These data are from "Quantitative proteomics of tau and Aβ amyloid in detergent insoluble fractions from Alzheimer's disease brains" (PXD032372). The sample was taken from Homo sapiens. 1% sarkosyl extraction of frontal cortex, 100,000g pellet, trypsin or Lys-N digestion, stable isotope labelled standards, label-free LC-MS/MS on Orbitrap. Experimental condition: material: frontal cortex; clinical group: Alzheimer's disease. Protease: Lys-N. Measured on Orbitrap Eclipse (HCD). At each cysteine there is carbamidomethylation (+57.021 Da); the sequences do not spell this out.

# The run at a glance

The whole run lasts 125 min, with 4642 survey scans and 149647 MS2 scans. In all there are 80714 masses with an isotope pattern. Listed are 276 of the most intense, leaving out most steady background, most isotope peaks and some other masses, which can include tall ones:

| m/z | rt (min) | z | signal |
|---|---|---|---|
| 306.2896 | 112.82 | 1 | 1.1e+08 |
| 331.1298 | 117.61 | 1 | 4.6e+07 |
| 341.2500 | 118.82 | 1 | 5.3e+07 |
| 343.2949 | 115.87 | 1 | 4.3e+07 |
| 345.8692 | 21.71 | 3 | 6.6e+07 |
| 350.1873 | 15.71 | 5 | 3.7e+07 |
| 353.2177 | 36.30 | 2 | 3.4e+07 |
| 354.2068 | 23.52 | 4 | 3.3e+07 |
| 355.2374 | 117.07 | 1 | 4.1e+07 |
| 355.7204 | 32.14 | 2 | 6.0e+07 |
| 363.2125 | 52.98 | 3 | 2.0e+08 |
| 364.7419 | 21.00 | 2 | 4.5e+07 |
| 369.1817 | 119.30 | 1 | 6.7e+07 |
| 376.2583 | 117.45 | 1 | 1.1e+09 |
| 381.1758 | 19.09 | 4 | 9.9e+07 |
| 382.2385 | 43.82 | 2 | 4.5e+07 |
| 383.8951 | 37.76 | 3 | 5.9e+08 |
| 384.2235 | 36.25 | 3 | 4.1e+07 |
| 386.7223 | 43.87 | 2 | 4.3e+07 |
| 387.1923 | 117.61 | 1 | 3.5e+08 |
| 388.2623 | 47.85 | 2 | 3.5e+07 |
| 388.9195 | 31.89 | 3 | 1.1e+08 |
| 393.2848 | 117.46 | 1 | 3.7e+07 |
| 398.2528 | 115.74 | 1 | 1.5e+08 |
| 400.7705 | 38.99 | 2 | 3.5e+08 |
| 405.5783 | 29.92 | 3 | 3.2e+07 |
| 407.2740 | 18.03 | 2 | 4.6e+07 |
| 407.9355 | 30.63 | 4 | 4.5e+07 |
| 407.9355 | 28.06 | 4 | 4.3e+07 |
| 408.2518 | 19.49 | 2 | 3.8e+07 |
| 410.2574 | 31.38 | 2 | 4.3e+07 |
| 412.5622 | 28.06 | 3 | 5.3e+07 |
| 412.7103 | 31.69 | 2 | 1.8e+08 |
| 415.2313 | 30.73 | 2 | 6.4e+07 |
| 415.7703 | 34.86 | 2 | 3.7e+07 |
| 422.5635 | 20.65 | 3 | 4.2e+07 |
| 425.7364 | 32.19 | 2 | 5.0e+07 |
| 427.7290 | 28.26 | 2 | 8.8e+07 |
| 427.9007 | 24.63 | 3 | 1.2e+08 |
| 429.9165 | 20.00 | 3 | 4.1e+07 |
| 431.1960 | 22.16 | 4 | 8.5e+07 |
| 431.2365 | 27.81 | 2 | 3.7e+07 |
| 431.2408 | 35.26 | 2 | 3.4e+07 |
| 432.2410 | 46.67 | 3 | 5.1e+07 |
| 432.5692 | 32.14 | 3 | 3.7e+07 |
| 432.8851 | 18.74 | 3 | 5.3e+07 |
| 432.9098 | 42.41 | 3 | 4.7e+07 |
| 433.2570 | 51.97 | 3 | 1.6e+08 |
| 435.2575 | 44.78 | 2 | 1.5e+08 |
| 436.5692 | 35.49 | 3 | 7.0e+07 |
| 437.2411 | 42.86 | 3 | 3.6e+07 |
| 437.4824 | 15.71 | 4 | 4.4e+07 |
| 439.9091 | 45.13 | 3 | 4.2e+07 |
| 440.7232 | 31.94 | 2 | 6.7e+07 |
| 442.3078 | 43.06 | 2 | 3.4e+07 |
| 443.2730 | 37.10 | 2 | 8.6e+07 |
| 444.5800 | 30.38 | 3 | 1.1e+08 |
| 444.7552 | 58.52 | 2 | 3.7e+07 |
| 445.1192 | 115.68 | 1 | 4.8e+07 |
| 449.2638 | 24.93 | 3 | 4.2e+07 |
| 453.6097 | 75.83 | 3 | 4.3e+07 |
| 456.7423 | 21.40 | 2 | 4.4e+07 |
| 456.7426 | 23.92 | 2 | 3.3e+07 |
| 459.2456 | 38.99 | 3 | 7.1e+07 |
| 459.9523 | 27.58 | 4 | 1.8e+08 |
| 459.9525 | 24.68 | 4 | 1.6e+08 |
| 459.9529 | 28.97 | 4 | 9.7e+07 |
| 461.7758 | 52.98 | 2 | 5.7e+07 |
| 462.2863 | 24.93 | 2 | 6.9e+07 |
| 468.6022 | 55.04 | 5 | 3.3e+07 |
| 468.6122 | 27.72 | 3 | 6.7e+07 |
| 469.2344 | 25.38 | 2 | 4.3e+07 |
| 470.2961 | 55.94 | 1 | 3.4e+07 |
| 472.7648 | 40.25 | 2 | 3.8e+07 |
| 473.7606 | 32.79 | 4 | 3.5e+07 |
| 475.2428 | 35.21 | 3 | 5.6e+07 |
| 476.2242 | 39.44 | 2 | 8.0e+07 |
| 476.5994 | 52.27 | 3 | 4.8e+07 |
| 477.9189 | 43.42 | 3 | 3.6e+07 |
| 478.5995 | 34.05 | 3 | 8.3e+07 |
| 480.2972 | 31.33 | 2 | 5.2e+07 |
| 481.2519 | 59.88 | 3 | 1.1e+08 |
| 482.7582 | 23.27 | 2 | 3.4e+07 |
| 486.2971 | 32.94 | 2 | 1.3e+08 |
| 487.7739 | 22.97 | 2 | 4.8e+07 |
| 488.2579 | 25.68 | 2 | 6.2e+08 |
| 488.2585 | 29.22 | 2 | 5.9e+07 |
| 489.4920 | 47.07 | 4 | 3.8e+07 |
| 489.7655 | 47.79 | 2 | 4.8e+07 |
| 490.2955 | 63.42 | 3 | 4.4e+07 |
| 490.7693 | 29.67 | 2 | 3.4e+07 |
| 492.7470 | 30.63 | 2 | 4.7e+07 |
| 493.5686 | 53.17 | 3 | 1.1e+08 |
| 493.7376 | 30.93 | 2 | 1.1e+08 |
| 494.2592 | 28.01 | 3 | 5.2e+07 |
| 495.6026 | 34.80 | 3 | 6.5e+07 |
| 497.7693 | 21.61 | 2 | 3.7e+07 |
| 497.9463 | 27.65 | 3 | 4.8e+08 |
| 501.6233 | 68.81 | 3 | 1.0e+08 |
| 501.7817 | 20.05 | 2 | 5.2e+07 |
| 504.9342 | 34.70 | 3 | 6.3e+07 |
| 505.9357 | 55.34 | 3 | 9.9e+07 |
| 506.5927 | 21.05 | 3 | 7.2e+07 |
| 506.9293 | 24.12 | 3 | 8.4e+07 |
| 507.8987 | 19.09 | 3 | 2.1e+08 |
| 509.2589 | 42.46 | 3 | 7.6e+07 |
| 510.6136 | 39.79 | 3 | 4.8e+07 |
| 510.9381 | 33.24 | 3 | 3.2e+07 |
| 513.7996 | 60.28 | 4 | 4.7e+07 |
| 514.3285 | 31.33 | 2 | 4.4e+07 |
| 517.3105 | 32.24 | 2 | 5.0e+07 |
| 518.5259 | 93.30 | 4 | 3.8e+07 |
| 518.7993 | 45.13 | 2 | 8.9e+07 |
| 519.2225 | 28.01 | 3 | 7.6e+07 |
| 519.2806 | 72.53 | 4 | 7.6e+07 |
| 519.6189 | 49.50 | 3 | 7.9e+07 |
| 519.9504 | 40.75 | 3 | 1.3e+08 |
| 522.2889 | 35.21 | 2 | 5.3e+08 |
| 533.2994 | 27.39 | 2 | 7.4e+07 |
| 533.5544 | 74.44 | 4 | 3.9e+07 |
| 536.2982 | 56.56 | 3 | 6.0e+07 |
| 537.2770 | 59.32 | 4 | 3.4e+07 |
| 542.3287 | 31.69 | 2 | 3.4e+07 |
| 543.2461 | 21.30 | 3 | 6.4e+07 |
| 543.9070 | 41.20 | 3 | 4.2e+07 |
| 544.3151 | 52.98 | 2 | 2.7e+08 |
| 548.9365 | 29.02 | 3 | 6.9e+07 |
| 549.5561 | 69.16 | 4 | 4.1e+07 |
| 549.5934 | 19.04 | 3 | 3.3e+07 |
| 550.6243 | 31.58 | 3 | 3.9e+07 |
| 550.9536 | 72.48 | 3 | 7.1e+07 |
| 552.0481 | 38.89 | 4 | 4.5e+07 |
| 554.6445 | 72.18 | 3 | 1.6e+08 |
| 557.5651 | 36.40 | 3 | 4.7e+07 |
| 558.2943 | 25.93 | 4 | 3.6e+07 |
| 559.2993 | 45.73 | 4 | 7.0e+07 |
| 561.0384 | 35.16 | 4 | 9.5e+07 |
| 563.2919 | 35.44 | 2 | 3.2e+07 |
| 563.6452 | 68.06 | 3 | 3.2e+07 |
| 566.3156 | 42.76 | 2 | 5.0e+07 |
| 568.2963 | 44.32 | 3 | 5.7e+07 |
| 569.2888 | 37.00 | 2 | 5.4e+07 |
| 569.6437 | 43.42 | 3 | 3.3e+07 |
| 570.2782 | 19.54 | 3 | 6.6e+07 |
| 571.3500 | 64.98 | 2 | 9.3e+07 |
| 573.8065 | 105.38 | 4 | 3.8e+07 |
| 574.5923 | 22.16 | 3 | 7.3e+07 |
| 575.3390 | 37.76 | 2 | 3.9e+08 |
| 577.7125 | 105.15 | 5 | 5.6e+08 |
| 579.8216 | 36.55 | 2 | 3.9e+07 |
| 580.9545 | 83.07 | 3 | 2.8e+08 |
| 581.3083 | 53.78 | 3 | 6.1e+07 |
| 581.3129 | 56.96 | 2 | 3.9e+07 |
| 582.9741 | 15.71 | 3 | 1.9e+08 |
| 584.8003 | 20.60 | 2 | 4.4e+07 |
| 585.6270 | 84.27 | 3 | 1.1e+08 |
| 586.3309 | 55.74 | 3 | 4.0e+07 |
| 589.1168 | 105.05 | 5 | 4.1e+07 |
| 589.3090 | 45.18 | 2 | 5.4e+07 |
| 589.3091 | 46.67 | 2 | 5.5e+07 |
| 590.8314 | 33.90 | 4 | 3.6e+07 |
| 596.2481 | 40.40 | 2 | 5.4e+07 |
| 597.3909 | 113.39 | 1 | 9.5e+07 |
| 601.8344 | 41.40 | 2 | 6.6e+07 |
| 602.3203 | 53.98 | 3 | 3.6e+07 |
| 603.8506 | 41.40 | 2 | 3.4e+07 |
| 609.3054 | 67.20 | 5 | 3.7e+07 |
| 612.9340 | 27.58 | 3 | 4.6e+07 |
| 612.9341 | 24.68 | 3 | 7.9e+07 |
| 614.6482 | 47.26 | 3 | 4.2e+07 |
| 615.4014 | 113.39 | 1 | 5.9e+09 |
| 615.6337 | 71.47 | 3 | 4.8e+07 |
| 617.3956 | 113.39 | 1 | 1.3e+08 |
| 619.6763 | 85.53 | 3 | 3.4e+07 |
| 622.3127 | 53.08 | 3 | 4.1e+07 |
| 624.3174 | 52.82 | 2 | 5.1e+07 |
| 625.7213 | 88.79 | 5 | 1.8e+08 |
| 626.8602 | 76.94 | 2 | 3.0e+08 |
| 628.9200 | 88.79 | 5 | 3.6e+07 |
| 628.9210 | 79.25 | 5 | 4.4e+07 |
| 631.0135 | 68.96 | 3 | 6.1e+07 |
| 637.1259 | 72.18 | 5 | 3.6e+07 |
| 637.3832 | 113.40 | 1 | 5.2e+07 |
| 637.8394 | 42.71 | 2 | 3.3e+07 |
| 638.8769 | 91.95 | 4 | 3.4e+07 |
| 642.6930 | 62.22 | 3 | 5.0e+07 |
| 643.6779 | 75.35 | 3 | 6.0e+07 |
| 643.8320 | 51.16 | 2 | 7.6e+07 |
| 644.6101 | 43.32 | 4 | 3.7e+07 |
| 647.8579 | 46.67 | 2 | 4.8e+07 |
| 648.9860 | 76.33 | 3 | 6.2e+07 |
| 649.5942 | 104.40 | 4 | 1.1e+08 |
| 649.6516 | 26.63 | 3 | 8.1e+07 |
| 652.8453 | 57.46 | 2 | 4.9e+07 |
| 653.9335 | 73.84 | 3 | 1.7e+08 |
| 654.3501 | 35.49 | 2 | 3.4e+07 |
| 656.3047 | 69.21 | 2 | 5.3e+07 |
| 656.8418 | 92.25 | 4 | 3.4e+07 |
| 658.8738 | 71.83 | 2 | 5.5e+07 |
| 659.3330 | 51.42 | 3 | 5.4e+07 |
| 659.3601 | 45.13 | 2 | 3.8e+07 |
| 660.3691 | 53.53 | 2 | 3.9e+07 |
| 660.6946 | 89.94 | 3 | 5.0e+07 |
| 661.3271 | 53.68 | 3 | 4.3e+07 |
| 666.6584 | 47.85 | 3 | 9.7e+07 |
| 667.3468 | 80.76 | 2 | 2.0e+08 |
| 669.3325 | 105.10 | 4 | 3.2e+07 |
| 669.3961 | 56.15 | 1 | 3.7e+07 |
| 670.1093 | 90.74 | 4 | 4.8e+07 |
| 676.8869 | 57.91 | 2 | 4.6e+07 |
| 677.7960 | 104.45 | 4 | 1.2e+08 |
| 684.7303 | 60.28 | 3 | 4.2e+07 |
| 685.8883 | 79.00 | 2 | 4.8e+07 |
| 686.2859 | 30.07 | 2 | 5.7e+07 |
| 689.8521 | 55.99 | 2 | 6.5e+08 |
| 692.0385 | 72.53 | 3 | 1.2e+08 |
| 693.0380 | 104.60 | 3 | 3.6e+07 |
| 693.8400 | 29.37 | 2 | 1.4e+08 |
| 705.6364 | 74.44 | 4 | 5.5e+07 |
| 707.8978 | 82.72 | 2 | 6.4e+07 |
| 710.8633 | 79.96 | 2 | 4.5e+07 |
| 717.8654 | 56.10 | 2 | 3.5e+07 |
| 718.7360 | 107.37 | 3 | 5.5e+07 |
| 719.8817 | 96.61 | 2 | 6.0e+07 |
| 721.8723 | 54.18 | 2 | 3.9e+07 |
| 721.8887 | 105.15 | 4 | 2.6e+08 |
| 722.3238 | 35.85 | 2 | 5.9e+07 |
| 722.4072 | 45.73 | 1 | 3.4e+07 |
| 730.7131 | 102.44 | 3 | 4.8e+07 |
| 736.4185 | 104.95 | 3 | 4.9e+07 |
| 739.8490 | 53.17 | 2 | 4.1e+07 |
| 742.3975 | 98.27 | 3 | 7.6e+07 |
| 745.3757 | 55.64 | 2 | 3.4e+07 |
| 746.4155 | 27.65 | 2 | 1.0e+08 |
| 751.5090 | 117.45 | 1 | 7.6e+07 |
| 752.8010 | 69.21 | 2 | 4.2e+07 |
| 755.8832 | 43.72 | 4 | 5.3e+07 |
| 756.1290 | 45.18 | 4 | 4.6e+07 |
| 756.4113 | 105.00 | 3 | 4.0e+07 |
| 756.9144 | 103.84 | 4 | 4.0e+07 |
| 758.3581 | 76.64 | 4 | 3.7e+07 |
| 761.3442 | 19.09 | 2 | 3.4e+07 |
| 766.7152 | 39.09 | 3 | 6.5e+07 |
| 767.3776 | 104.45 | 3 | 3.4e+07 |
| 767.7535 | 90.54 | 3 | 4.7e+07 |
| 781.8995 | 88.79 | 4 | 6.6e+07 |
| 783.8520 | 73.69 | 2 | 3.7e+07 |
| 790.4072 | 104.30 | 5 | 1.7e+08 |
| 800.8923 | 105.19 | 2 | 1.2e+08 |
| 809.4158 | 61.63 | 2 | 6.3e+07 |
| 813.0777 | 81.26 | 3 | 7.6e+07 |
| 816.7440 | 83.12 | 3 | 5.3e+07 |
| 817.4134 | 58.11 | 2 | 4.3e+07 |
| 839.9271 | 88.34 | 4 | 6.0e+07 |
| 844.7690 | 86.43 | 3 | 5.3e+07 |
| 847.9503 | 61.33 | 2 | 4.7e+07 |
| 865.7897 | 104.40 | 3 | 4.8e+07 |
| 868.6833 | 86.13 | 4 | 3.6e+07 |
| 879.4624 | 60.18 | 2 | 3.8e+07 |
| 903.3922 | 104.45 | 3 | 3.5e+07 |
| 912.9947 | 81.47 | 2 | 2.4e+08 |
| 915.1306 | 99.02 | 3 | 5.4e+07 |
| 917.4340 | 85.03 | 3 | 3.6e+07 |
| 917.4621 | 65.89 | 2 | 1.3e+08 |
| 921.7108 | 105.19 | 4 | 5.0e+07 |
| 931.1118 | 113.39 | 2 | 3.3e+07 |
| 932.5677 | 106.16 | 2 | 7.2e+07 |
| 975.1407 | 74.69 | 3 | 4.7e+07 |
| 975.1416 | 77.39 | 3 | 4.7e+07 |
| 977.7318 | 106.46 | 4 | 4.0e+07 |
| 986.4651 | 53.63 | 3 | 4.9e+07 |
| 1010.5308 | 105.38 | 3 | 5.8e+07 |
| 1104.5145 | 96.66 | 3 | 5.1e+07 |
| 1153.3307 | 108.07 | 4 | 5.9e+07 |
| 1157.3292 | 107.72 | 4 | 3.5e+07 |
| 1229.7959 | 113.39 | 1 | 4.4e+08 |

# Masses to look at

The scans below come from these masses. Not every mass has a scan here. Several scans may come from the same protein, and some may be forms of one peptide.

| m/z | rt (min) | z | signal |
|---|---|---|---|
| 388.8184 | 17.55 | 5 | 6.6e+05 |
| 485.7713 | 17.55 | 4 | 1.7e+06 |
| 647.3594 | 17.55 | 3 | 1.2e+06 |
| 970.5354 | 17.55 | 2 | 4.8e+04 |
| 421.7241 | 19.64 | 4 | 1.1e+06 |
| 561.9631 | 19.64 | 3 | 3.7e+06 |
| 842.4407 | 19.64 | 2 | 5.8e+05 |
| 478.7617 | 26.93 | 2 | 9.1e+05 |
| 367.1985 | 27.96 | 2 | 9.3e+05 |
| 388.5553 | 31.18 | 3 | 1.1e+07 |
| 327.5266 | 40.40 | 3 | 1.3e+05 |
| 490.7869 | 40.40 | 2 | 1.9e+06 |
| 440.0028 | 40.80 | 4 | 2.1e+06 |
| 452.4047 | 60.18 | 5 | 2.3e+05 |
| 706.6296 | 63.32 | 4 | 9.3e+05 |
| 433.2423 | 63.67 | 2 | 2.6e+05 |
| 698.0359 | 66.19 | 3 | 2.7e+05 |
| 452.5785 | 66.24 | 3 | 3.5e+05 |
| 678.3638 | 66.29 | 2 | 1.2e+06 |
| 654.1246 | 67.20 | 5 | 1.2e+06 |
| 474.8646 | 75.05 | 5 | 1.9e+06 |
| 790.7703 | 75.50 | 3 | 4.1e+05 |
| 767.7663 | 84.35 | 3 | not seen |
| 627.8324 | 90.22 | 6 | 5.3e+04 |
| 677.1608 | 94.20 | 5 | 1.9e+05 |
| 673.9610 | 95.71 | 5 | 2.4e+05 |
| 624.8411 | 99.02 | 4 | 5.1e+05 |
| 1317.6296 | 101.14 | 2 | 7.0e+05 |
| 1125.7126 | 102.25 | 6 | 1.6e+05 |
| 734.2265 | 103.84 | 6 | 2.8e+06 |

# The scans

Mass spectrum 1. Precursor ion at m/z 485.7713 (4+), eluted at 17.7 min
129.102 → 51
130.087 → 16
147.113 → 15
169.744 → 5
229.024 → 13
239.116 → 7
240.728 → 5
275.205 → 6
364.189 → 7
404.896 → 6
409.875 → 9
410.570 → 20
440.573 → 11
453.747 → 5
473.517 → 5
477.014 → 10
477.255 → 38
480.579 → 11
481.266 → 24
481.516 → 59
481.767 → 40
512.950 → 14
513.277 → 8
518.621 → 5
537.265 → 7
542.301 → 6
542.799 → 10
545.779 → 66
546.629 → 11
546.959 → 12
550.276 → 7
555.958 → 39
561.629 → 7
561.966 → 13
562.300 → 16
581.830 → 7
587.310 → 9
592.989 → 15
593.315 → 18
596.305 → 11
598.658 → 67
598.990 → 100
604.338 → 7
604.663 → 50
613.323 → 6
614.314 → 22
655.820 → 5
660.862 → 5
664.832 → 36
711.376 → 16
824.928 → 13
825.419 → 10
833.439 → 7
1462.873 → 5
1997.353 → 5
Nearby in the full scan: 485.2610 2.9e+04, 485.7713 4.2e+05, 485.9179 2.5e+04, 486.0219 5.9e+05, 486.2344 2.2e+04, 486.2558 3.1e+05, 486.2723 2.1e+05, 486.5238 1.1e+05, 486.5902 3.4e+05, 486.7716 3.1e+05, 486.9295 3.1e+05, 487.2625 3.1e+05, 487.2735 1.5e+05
Peak annotations:
y1 +K: 147.113
y2 +K: 275.205
y5 +AEE: 604.338
y10+++: 410.570
y15+++: 604.663
y15++++: 453.747
b6: 711.376
b13+++: 512.950
b14++ +E: 833.439
b14+++: 555.958
b15+++ +K: 598.658
y1-H2O: 129.102
y1-NH3: 130.087
y5-NH3: 587.310
b14-NH3++: 824.928
precursor-H2O++++: 481.266
precursor-NH3++++: 481.516
precursor-NH3++++ isotope: 481.767
b15+++ isotope: 598.990
ID: KPRAEEERRIAAEEKK [strong, 90%]

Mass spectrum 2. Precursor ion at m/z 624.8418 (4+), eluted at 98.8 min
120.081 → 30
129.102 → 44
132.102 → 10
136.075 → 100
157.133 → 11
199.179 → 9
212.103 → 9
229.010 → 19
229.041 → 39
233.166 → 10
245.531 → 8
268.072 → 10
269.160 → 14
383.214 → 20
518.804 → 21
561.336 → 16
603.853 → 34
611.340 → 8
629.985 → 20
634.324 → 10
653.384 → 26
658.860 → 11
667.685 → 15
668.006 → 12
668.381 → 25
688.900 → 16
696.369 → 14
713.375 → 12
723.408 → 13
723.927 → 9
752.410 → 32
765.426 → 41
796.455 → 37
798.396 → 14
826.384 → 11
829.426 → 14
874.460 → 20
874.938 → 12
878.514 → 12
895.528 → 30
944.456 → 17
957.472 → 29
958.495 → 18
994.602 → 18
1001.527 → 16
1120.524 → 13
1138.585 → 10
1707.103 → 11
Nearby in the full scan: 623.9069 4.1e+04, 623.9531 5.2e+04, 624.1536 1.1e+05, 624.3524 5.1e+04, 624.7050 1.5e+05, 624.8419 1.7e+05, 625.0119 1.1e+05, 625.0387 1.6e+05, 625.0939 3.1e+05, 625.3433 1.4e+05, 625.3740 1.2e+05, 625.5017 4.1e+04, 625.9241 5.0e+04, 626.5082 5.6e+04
Peak annotations:
y1 +L: 132.102
y6: 829.426
y8 +GA: 957.472
y9 +Y: 1120.524
b9++: 518.804
b11++ +LG: 603.853
b12++ +V: 653.384
b13++ +A: 688.900
imm F: 120.081
imm Y: 136.075
ID: KLGRYSALFLGVAYGATRYNYL [strong, 90%]

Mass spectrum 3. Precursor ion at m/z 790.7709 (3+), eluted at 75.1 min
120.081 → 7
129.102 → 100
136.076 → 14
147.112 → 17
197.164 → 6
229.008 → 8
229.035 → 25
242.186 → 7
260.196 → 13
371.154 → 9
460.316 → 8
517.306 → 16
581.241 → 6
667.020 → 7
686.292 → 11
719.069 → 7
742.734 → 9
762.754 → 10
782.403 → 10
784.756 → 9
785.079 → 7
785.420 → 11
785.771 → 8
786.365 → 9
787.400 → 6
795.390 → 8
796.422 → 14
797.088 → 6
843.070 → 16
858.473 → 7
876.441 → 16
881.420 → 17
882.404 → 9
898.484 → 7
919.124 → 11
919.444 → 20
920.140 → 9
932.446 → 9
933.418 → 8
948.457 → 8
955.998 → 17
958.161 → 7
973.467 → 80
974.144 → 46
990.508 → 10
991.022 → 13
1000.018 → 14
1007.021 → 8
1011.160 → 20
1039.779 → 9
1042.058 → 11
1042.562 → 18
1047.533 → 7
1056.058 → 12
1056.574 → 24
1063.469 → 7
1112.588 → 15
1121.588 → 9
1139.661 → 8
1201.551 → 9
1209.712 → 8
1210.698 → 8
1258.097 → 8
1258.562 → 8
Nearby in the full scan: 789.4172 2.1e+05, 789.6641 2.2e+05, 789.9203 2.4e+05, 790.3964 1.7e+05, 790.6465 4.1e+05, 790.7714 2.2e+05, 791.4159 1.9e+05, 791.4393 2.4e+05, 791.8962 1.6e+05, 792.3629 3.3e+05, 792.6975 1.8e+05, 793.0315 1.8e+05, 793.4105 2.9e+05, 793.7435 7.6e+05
Peak annotations:
y1 +K: 147.112
y2 +L: 260.196
y4 +SI: 460.316
b15++: 898.484
b16++ +D: 955.998
b18++ +SI: 1056.058
b19++ +L: 1112.588
y1-H2O: 129.102
y2-H2O: 242.186
b2-H2O++: 120.081
b17-H2O++: 990.508
b18-NH3++: 1047.533
ID: KQDELKRIARELAEDDSILK [strong, 90%]

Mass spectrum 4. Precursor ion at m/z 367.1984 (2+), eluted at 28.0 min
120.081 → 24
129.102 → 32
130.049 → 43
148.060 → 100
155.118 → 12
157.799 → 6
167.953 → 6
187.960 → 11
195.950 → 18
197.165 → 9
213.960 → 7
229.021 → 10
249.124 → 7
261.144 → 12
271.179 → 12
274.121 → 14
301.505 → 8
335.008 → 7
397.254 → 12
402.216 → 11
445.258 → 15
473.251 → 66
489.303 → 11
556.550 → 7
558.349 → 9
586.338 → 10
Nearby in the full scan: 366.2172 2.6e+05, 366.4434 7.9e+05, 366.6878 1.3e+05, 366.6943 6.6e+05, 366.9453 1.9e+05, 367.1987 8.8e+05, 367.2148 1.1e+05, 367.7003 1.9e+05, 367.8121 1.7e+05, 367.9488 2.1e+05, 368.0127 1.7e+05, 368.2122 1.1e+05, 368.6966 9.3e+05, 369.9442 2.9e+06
Peak annotations:
y1 +E: 148.060
y2 +L: 261.144
b3 +KAA: 271.179
b4 +M: 402.216
b5 +A: 473.251
b6 +L: 586.338
y1-H2O: 130.049
a5: 445.258
int(AAM): 274.121
ID: KAAMALE [very strong, 98%]

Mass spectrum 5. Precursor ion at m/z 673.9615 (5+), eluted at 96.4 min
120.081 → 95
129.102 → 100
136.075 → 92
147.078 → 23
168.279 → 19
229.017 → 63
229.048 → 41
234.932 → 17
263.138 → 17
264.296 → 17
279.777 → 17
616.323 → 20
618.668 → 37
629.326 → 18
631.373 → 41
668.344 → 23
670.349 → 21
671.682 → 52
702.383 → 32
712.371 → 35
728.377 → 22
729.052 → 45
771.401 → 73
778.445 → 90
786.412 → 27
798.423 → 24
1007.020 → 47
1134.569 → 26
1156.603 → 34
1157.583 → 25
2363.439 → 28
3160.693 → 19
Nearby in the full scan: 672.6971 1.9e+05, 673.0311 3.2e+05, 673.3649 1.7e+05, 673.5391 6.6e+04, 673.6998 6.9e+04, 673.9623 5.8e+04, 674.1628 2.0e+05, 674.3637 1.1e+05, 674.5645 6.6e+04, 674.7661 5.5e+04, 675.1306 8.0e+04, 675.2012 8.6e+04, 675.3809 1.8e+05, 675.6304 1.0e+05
Peak annotations:
y5: 631.373
y6 +F: 778.445
b2++ +KK: 129.102
b19++: 1007.020
b19+++: 671.682
b21+++ +LG: 728.377
b22++ +E: 1156.603
b22+++: 771.401
b11-H2O++: 629.326
precursor-H2O^5: 670.349
imm F: 120.081
imm Y: 136.075
ID: KKMGDHLTNLHRLGGPEAGLGEYLFERLTL [weak, 60%]

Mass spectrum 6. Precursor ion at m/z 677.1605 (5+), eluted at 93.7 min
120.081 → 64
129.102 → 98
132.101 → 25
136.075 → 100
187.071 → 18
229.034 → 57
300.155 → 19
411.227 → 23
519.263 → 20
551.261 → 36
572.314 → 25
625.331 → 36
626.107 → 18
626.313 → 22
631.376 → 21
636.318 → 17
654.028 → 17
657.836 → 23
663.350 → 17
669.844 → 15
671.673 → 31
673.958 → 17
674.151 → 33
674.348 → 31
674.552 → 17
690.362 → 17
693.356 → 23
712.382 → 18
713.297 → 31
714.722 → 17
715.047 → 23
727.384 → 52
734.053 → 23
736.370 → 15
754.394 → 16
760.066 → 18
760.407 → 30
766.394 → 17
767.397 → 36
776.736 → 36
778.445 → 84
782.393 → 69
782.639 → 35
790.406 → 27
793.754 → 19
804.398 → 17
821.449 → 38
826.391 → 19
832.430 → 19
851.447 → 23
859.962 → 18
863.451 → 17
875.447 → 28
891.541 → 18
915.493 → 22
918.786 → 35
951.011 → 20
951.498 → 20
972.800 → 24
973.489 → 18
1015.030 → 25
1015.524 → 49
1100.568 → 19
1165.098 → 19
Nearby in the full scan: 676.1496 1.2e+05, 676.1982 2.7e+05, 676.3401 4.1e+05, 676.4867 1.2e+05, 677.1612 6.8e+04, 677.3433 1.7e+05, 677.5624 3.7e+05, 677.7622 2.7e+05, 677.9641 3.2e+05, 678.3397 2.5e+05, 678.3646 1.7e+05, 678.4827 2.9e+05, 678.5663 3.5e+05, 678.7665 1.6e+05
Peak annotations:
y1 +L: 132.101
y5: 631.376
y6 +F: 778.445
y7 +L: 891.541
b2++ +KK: 129.102
b17++: 951.011
b19++ +AG: 1015.030
b20+++ +L: 714.722
b22+++ +GE: 776.736
int(LGE): 300.155
imm F: 120.081
imm Y: 136.075
b19++ isotope: 1015.524
ID: KKM(+15.99)GDHLTNLHRLGGPEAGLGEYLFERLTL [strong, 90%]

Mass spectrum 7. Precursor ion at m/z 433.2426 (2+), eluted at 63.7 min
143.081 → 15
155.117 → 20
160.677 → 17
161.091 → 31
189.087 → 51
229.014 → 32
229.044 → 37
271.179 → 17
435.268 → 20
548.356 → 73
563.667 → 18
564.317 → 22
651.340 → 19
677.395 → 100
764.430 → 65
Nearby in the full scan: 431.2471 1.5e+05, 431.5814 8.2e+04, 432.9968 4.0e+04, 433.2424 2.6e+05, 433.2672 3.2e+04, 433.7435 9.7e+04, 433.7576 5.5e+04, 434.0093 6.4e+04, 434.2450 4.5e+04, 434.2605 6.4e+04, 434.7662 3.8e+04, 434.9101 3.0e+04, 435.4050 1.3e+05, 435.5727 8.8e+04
Peak annotations:
y4: 548.356
y5 +E: 677.395
y6 +S: 764.430
b2 +TS: 189.087
y2-NH3: 271.179
a2: 161.091
ID: TSEFLRI [strong, 90%]; TSEFLLR [very weak, 10%]
Another sequence also explains some of the peaks.

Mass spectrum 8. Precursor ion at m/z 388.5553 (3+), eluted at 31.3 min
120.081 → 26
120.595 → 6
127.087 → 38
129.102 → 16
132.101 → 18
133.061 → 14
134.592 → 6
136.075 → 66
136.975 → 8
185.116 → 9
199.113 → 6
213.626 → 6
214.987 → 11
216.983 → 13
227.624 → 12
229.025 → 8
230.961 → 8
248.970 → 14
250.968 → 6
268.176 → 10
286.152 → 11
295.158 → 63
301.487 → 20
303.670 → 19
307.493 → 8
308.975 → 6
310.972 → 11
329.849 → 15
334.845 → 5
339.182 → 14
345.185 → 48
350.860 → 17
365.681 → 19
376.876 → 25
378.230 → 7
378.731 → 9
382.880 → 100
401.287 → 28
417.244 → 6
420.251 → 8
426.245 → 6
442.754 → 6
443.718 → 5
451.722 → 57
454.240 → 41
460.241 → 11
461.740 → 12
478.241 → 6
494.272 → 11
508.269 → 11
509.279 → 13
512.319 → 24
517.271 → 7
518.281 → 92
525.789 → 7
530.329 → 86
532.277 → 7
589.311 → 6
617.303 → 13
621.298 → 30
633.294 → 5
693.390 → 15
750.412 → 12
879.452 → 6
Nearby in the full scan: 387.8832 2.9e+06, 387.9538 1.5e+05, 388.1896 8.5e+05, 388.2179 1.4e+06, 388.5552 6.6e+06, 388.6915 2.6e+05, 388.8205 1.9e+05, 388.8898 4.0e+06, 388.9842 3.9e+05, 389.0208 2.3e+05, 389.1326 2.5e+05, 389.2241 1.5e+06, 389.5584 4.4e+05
Peak annotations:
y1 +L: 132.101
y3 +RL: 401.287
y4 +E: 530.329
y5 +Y: 693.390
y6 +G: 750.412
y7 +E: 879.452
y8++ +R: 518.281
b7++: 460.241
y4-H2O: 512.319
y8-H2O++: 509.279
b2-NH3: 268.176
b2-NH3++: 134.592
b3-NH3++: 199.113
b4-NH3: 454.240
b4-NH3++: 227.624
b5-NH3: 617.303
b7-NH3++: 451.722
b8-NH3++: 508.269
precursor-NH3+++: 382.880
int(RE): 286.152
imm Y: 136.075
ID: KREGYERLL [very strong, 99%]

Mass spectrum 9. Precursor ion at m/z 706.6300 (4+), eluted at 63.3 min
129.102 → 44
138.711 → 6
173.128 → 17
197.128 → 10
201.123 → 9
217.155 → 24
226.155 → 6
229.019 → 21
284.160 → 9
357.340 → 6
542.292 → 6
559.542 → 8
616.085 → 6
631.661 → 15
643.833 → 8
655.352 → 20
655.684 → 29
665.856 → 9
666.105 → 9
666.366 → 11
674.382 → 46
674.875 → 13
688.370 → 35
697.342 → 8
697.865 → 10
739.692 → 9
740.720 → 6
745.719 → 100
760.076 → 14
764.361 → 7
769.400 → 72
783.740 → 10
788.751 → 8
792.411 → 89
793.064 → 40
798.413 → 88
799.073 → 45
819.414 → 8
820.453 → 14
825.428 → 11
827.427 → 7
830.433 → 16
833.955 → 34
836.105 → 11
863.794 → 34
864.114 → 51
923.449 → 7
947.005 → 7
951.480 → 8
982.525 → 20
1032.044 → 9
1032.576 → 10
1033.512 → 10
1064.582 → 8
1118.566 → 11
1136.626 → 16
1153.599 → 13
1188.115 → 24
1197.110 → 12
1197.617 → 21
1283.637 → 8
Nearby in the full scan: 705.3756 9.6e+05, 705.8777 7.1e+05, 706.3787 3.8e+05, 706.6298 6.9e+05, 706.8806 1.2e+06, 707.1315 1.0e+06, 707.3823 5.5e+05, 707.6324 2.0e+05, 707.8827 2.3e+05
Peak annotations:
y2 +VV: 217.155
b5: 542.292
b12++: 666.366
b15++ +PTH: 833.955
b17++ +PE: 947.005
b17+++: 631.661
b18++ +A: 982.525
b18+++: 655.352
b19++ +V: 1032.044
b19+++: 688.370
b21+++ +GD: 745.719
b22++ +A: 1153.599
b22+++: 769.400
b23++ +S: 1197.110
b23+++: 798.413
b24+++ +L: 836.105
b15-NH3++: 825.428
b23-H2O++: 1188.115
int(SL-CO): 173.128
int(VP): 197.128
int(SL): 201.123
int(SVP): 284.160
b18+++ isotope: 655.684
b23++ isotope: 1197.617
ID: KIGQDYKGRVSVPTHPEAVGDASLTVV [strong, 90%]

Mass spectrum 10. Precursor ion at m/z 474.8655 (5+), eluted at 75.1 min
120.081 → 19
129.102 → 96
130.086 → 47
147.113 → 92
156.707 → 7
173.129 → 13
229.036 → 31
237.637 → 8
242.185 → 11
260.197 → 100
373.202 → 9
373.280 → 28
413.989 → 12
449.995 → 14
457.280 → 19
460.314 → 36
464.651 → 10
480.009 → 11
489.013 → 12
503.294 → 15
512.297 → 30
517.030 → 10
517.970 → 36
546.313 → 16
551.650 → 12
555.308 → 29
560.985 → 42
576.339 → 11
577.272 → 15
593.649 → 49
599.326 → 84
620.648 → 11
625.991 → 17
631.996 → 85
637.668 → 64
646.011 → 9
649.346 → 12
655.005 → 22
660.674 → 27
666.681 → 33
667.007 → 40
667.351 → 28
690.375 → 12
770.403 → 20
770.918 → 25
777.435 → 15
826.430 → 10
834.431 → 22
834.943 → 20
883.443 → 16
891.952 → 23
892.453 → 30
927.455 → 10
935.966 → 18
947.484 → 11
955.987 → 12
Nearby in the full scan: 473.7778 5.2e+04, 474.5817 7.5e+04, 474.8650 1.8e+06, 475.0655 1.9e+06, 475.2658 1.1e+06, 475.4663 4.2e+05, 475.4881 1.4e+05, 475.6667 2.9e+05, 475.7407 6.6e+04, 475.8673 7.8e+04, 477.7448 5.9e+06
The same neutral mass as scan 3, at another charge and at about the same time. Shared peaks include that scan's y1, y2 and y4.
Peak annotations:
y1 +K: 147.113
y2 +L: 260.197
y3 +I: 373.280
y4 +S: 460.314
b13+++: 517.970
b14+++ +E: 560.985
b15+++ +D: 599.326
b16+++ +D: 637.668
b17+++ +S: 666.681
y1-H2O: 129.102
y1-NH3: 130.086
y2-H2O: 242.185
b2-H2O++: 120.081
b16-NH3++: 947.484
ID: KQDELKRIARELAEDDSILK [strong, 90%]

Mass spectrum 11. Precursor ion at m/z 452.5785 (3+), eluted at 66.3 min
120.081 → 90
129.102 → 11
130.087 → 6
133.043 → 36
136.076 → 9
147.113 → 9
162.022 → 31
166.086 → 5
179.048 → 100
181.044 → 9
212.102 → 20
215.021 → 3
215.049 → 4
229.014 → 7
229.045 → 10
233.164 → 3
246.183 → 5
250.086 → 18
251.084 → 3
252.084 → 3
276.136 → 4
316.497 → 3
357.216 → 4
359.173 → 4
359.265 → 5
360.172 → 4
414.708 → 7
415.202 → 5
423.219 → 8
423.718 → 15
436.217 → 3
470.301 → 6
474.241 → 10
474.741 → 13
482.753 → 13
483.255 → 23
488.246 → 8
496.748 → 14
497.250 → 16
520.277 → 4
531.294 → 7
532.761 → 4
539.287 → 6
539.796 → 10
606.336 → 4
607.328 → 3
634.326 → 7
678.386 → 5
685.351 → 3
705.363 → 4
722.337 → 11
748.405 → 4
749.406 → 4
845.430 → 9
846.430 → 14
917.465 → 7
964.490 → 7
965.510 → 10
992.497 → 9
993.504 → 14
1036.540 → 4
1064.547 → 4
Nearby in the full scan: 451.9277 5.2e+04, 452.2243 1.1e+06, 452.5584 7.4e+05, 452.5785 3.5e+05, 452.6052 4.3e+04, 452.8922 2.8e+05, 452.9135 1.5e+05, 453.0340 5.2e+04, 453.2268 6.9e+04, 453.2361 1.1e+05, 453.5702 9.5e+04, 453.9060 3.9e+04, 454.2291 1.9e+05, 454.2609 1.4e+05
Peak annotations:
y1 +K: 147.113
y2 +V: 246.183
y3 +I: 359.265
b3 +KLD: 357.216
b4 +Y: 520.277
b6 +SD: 722.337
y1-H2O: 129.102
y1-NH3: 130.087
y4-NH3: 470.301
imm F: 120.081
imm Y: 136.076
ID: KLDYSDFQIVK [very strong, 99%]

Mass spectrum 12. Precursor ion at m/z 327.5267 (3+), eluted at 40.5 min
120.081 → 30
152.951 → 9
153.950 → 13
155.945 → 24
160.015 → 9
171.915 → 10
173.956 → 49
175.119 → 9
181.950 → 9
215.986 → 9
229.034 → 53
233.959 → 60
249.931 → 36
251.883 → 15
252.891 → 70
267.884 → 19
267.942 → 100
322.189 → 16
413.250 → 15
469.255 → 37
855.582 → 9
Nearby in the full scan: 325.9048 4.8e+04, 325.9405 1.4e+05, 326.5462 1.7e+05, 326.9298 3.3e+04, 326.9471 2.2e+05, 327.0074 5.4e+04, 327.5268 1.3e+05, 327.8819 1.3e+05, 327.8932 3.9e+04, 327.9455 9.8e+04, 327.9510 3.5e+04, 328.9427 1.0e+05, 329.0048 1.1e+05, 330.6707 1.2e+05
Peak annotations:
y1 +R: 175.119
y2 +F: 322.189
y3 +F: 469.255
b4: 413.250
imm F: 120.081
ID: KVQGVFFR [very strong, 99%]

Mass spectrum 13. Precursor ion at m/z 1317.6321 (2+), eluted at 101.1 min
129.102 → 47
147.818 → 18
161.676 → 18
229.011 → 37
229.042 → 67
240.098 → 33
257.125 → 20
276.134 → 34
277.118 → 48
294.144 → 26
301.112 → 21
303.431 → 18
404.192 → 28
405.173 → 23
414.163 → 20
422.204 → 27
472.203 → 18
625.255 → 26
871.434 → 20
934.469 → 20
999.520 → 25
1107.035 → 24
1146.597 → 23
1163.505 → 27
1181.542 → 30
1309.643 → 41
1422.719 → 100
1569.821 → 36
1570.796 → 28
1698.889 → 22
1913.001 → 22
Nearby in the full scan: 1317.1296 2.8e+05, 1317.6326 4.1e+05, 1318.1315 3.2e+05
Peak annotations:
y2 +QF: 294.144
y3 +Q: 422.204
b10: 999.520
b11 +F: 1146.597
b12 +Y: 1309.643
b13 +L: 1422.719
b14 +F: 1569.821
y2-H2O: 276.134
y2-NH3: 277.118
y3-H2O: 404.192
y3-NH3: 405.173
int(PSTGE): 472.203
ID: KLPSTGEGTQFYLFENVDNAQQF picked at isotope +1 [strong, 85%]

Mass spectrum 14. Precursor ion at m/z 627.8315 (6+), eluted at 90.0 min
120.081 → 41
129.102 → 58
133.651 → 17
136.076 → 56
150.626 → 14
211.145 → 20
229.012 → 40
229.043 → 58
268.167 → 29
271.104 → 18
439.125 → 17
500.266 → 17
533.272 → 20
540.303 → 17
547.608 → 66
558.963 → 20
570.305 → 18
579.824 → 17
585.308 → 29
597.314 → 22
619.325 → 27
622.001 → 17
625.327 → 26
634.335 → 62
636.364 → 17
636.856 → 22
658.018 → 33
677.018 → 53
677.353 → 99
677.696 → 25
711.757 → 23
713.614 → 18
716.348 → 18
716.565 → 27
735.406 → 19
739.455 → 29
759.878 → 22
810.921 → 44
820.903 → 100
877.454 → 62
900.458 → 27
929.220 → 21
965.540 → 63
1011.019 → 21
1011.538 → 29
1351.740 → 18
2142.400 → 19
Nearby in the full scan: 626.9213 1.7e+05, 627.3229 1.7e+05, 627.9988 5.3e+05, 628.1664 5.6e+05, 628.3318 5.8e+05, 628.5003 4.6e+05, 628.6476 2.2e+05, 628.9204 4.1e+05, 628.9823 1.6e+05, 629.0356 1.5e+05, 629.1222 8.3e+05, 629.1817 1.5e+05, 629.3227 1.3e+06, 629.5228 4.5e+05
Peak annotations:
y2 +HD: 271.104
y8: 1011.538
y9++ +F: 579.824
y10++ +L: 636.364
y13++ +GEY: 810.921
b2++ +KK: 129.102
b15+++: 558.963
b17+++ +PE: 634.335
b18+++ +A: 658.018
b19+++ +G: 677.018
b16-H2O++: 877.454
imm F: 120.081
imm Y: 136.076
b19+++ isotope: 677.353
ID: KKM(+15.99)GDHLTNLHRLGGPEAGLGEYLFERLTLKHD [strong, 90%]

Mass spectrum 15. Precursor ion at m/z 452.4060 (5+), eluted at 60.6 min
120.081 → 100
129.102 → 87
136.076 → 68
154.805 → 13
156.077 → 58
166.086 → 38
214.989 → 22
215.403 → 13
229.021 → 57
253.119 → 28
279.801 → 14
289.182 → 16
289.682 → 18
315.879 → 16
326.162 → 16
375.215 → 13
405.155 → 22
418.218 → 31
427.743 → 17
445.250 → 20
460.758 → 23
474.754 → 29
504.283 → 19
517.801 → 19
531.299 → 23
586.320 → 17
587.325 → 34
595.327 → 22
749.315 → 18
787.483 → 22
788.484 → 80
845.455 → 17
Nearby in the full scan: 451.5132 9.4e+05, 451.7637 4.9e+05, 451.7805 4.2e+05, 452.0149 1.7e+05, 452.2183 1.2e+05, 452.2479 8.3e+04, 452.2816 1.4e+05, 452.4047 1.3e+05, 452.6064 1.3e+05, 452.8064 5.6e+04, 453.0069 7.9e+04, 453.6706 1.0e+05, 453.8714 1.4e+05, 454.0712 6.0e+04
Peak annotations: -
ID: no reliable match

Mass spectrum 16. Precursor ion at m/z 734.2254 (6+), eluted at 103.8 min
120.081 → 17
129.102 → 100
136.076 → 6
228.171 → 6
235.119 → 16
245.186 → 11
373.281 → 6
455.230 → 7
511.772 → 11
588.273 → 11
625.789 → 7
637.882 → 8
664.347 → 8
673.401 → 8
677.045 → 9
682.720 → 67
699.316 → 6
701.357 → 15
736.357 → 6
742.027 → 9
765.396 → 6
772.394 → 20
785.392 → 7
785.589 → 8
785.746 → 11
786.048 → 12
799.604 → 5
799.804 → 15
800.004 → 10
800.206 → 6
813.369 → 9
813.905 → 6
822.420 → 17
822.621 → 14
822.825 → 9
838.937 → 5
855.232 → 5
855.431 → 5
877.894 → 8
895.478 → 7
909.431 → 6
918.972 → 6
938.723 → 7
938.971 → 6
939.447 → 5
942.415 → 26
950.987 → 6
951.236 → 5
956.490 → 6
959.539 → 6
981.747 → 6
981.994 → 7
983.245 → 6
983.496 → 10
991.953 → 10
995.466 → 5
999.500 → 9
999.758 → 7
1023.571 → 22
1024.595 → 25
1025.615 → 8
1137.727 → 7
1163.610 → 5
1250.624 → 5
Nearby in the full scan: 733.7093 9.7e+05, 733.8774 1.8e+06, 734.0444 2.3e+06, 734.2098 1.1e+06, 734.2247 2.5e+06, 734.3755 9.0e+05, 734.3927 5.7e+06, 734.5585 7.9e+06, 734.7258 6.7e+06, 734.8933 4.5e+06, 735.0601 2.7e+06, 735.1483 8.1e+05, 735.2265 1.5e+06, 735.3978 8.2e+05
Peak annotations:
y2 +LI: 245.186
y3 +K: 373.281
b2++ +KK: 129.102
b11++: 637.882
b12++ +A: 673.401
b19++: 1023.571
b19+++: 682.720
imm F: 120.081
ID: KKLNQALLDLHALGSARTDPHLCDFLETHFLDEEVKLI [weak, 60%]

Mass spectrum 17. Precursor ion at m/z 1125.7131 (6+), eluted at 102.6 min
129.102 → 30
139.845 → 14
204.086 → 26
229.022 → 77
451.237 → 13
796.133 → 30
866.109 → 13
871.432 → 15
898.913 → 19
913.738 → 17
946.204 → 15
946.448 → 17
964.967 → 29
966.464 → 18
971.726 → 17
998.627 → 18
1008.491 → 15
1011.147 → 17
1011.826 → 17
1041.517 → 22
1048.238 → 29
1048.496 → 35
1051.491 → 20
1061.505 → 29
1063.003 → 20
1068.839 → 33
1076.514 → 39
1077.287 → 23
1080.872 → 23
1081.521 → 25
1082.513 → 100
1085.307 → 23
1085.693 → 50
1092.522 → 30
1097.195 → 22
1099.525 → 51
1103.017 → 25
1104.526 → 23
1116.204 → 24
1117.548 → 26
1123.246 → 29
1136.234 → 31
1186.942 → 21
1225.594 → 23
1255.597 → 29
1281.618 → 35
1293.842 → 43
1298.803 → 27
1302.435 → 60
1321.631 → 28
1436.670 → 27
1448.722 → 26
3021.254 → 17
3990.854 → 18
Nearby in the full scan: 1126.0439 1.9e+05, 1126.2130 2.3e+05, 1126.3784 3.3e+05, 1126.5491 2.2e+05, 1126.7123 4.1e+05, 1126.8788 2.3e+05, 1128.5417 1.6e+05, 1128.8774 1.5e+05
Peak annotations: -
ID: unassigned

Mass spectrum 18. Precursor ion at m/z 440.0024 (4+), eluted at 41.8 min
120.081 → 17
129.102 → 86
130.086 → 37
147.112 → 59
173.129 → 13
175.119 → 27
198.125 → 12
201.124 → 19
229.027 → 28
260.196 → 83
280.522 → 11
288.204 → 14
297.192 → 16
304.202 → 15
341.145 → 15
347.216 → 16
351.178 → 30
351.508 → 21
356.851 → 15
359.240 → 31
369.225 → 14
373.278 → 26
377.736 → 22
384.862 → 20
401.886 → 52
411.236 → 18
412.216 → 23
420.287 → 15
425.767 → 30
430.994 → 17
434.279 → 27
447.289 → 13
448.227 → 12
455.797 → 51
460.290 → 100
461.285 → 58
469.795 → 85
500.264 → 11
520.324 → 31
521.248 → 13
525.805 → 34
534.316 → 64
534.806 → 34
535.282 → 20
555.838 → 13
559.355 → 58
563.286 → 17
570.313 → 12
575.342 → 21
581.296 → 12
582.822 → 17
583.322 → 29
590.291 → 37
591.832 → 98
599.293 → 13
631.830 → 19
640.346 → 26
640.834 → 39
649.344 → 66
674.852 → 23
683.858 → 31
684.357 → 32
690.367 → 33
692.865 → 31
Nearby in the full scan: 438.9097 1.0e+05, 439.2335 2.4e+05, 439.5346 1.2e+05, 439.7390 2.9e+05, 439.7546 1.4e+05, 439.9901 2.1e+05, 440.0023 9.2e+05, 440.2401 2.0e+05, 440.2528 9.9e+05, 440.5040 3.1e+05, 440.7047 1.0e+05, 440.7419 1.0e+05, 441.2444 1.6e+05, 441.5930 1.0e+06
Relative to scan 3, this peptide measures about 613.31 Da lighter. The peaks in common include that scan's y1 and y2. Shifted by that mass, divided by the ion's charge: scan 3's b15++ to 591.832 (b10++ here), b16++ to 649.344 (b11++ here).
Peak annotations:
y1 +K: 147.112
y2 +L: 260.196
y3 +I: 373.278
y5 +DS: 575.342
y6 +D: 690.367
b6++: 377.736
b7++ +L: 434.279
b8++ +A: 469.795
b9++ +E: 534.316
b10++ +D: 591.832
b11++ +D: 649.344
b12++ +S: 692.865
y1-H2O: 129.102
y1-NH3: 130.086
b6-NH3++: 369.225
b7-NH3++: 425.767
b8-NH3++: 461.285
b9-NH3++: 525.805
b10-H2O++: 582.822
b10-NH3++: 583.322
b11-H2O++: 640.346
b11-NH3++: 640.834
b12-H2O++: 683.858
b12-NH3++: 684.357
int(SI-CO): 173.129
int(SI): 201.124
ID: KRIARELAEDDSILK [very strong, 99%]

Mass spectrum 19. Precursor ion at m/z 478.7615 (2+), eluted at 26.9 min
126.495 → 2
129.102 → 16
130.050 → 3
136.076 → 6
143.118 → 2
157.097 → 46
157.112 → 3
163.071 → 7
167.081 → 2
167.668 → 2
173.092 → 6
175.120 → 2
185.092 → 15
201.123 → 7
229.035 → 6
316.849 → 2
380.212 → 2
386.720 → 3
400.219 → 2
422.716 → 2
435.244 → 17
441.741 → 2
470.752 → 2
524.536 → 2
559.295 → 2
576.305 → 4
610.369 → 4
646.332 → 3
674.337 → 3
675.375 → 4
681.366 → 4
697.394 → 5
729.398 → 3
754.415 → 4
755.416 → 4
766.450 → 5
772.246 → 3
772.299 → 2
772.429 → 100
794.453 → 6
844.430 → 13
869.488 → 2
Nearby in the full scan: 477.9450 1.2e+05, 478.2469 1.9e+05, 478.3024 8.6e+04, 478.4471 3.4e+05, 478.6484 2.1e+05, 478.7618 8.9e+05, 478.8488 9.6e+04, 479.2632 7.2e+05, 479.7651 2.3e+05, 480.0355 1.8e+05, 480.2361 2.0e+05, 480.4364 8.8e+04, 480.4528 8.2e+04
Peak annotations:
y2 +SG: 163.071
y6: 576.305
y7 +V: 675.375
y8 +P: 772.429
y8++: 386.720
y9 +P: 869.488
y9++: 435.244
b2 +SP: 185.092
b7: 681.366
b8 +L: 794.453
y6-NH3: 559.295
y8-H2O: 754.415
y8-NH3: 755.416
b2-H2O: 167.081
a2: 157.097
int(SL): 201.123
int(PVRGSL): 610.369
ID: SPPVRGSLSG [very strong, 99%]

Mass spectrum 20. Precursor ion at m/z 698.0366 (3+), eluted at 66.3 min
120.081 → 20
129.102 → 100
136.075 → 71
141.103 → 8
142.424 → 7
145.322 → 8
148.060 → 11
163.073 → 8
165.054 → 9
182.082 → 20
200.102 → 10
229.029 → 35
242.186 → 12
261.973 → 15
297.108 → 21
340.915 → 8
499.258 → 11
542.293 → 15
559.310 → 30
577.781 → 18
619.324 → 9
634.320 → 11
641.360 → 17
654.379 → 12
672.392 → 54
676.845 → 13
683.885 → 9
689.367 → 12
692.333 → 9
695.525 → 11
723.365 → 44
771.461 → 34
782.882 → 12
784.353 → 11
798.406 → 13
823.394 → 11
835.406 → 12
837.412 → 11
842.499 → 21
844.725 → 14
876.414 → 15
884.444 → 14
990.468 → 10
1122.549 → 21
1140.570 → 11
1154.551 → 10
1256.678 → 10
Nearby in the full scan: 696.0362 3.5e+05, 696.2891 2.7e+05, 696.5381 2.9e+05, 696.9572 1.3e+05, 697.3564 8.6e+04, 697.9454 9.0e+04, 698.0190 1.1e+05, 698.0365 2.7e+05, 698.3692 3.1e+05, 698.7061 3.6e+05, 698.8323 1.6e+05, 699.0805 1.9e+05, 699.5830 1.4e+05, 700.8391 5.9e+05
Peak annotations:
y1 +Y: 182.082
y2 +D: 297.108
y6: 723.365
y10: 1122.549
b5: 559.310
b6 +L: 672.392
b7 +V: 771.461
b8 +A: 842.499
b6-H2O: 654.379
imm Y: 136.075
ID: KETTVLVAQN(+0.98)GNIKIGQDY [strong, 85%]; KETTVLVAQNGN(+0.98)IKIGQDY [very weak, 5%]

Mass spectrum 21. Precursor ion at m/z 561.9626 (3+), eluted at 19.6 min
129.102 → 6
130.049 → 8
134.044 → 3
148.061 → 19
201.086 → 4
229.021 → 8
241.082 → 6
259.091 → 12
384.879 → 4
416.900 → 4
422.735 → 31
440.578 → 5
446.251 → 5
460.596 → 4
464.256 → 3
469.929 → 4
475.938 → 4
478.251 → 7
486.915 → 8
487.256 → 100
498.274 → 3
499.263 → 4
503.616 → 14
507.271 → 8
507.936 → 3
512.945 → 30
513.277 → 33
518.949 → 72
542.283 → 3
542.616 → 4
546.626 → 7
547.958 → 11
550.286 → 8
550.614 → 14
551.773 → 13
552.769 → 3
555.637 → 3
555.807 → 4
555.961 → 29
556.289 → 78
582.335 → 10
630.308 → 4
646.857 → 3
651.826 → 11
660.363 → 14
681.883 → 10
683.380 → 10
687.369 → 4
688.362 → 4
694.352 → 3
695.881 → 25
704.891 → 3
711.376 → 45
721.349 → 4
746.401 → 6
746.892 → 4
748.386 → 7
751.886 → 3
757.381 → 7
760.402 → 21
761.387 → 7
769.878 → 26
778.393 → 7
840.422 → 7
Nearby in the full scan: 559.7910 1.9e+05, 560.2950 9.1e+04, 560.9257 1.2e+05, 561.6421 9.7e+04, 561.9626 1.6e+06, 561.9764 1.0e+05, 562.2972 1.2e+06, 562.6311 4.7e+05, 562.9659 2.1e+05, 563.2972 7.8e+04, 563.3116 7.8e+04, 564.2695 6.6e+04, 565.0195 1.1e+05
Peak annotations:
y1 +E: 148.061
y6: 688.362
y7++ +R: 422.735
y8++ +E: 487.256
y9++ +E: 551.773
y12+++ +RAE: 486.915
y13++ +P: 778.393
b5: 582.335
b6 +E: 711.376
b7 +E: 840.422
y1-H2O: 130.049
y2-H2O: 259.091
y8-H2O++: 478.251
y12-NH3++: 721.349
y13-NH3++: 769.878
b6-NH3: 694.352
b11-NH3++: 660.363
b12-NH3++: 695.881
b13-NH3++: 760.402
a6: 683.380
precursor-H2O+++: 555.961
precursor-NH3+++: 556.289
int(AE): 201.086
ID: KPRAEEERRIAAEE [very strong, 99%]

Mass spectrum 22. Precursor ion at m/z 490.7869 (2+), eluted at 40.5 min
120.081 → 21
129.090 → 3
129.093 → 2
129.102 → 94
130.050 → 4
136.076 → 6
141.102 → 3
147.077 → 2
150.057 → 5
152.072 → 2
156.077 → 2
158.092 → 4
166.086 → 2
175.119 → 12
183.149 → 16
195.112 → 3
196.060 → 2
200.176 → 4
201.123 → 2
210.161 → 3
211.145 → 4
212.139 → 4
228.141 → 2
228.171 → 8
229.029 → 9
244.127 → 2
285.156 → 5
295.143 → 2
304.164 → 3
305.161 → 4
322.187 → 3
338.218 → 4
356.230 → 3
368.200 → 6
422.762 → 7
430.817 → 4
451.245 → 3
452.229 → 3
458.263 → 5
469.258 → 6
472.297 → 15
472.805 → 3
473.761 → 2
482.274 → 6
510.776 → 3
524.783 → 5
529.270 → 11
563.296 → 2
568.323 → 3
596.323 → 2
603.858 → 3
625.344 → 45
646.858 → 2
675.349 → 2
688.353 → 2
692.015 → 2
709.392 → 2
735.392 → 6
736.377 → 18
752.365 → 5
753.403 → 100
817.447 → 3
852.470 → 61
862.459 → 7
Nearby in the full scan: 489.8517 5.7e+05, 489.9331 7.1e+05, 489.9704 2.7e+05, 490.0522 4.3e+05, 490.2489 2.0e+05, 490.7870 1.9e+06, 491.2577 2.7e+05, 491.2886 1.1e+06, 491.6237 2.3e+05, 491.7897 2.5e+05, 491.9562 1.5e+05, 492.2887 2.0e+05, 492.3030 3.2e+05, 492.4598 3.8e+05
Same neutral mass as scan 12, at another charge and at about the same time. Recurring here: scan 12's y1, y2 and y3.
Peak annotations:
y1 +R: 175.119
y2 +F: 322.187
y3 +F: 469.258
y4 +V: 568.323
y5 +G: 625.344
y6 +Q: 753.403
y7 +V: 852.470
b2 +KV: 228.171
b3 +Q: 356.230
y1-NH3: 158.092
y2-NH3: 305.161
y3-H2O: 451.245
y3-NH3: 452.229
y6-NH3: 736.377
b2-H2O: 210.161
b2-NH3: 211.145
b3-H2O: 338.218
a2: 200.176
precursor-NH3++: 482.274
int(VQG): 285.156
int(FF): 295.143
int(GVF): 304.164
imm F: 120.081
ID: KVQGVFFR [very strong, 99%]

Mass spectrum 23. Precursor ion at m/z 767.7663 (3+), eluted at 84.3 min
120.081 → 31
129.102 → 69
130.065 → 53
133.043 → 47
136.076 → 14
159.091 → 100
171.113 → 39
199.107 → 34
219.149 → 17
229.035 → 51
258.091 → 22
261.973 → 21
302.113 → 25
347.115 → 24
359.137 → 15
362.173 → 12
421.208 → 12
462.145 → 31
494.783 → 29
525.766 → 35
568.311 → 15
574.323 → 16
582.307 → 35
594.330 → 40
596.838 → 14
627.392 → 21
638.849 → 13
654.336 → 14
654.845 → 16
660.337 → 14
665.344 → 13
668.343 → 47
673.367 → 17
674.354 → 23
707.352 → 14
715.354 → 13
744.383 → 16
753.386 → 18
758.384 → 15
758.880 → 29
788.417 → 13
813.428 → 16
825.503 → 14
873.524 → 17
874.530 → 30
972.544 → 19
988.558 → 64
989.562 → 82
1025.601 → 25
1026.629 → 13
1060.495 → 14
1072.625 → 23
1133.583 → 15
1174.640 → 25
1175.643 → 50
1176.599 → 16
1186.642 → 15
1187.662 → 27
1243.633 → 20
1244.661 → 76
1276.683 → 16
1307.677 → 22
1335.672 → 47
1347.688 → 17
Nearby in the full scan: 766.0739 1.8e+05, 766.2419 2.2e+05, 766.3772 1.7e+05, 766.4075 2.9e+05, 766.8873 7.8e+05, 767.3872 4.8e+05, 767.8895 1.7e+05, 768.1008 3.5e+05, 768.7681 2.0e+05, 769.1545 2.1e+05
Peak annotations:
y9: 1025.601
b6: 715.354
b9++ +PTH: 525.766
b10++ +L: 582.307
b11 +I: 1276.683
b11++: 638.849
imm F: 120.081
ID: KLEESQPTHLIPPLPEKFVV [weak, 60%]

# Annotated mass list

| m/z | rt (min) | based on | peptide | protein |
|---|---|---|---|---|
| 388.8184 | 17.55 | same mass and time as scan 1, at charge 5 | KPRAEEERRIAAEEKK | ATP5ME |
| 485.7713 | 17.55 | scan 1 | KPRAEEERRIAAEEKK | ATP5ME |
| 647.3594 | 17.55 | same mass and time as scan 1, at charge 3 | KPRAEEERRIAAEEKK | ATP5ME |
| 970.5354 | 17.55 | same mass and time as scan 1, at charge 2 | KPRAEEERRIAAEEKK | ATP5ME |
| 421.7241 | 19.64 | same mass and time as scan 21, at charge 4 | KPRAEEERRIAAEE | ATP5ME |
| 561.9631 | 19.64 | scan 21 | KPRAEEERRIAAEE | ATP5ME |
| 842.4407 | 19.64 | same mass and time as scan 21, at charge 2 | KPRAEEERRIAAEE | ATP5ME |
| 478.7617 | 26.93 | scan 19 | SPPVRGSLSG | VCAN |
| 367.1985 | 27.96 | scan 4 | KAAMALE | FTL |
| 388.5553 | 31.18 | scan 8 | KREGYERLL | FTL |
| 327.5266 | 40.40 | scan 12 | KVQGVFFR | ACYP1 |
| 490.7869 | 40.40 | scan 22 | KVQGVFFR | ACYP1 |
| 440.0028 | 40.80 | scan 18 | KRIARELAEDDSILK | ATP5ME |
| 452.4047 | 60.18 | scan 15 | unassigned | - |
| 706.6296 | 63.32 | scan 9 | KIGQDYKGRVSVPTHPEAVGDASLTVV | VCAN |
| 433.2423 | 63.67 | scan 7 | TSEFLRI | VCAN |
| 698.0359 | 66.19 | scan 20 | KETTVLVAQN(+0.98)GNIKIGQDY | VCAN |
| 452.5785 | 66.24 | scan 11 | KLDYSDFQIVK | ACYP1 |
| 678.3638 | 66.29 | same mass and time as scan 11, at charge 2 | KLDYSDFQIVK | ACYP1 |
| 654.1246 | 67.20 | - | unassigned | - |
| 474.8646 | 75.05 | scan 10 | KQDELKRIARELAEDDSILK | ATP5ME |
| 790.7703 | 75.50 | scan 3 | KQDELKRIARELAEDDSILK | ATP5ME |
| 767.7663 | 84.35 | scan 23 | KLEESQPTHLIPPLPEKFVV (uncertain) | SNX30, if the peptide is right |
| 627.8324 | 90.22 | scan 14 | KKM(+15.99)GDHLTNLHRLGGPEAGLGEYLFERLTLKHD | FTL |
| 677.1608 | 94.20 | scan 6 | KKM(+15.99)GDHLTNLHRLGGPEAGLGEYLFERLTL | FTL |
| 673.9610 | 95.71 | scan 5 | KKMGDHLTNLHRLGGPEAGLGEYLFERLTL (uncertain) | FTL, if the peptide is right |
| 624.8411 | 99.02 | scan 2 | KLGRYSALFLGVAYGATRYNYL | ATP5ME |
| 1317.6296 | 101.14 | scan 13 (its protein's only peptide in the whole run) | KLPSTGEGTQFYLFENVDNAQQF picked at isotope +1 | HMOX2 (rests on one peptide) |
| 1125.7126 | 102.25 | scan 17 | unassigned | - |
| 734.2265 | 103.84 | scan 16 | KKLNQALLDLHALGSARTDPHLCDFLETHFLDEEVKLI (uncertain) | FTL, if the peptide is right |

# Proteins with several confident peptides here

- Scans 1, 2, 3, 10, 18 and 21: 5 peptides of ATP synthase F(0) complex subunit e, mitochondrial (ATP5ME, P56385). These scans cover residues 12-69 of its 69 residues.
- Scans 4, 6, 8 and 14: 4 peptides of Ferritin light chain (FTL, P02792). These scans cover residues 59-67, 98-104 and 143-175 of its 175 residues. Scans 5 and 16 may belong here too.
- Scans 7, 9, 19 and 20: 4 peptides of Versican core protein (VCAN, P13611). These scans cover residues 29-38, 58-64 and 79-118 of its 3396 residues.
- Scans 11, 12 and 22: 2 peptides of Acylphosphatase-1 (ACYP1, P07311). These scans cover residues 17-24 and 89-99 of its 99 residues.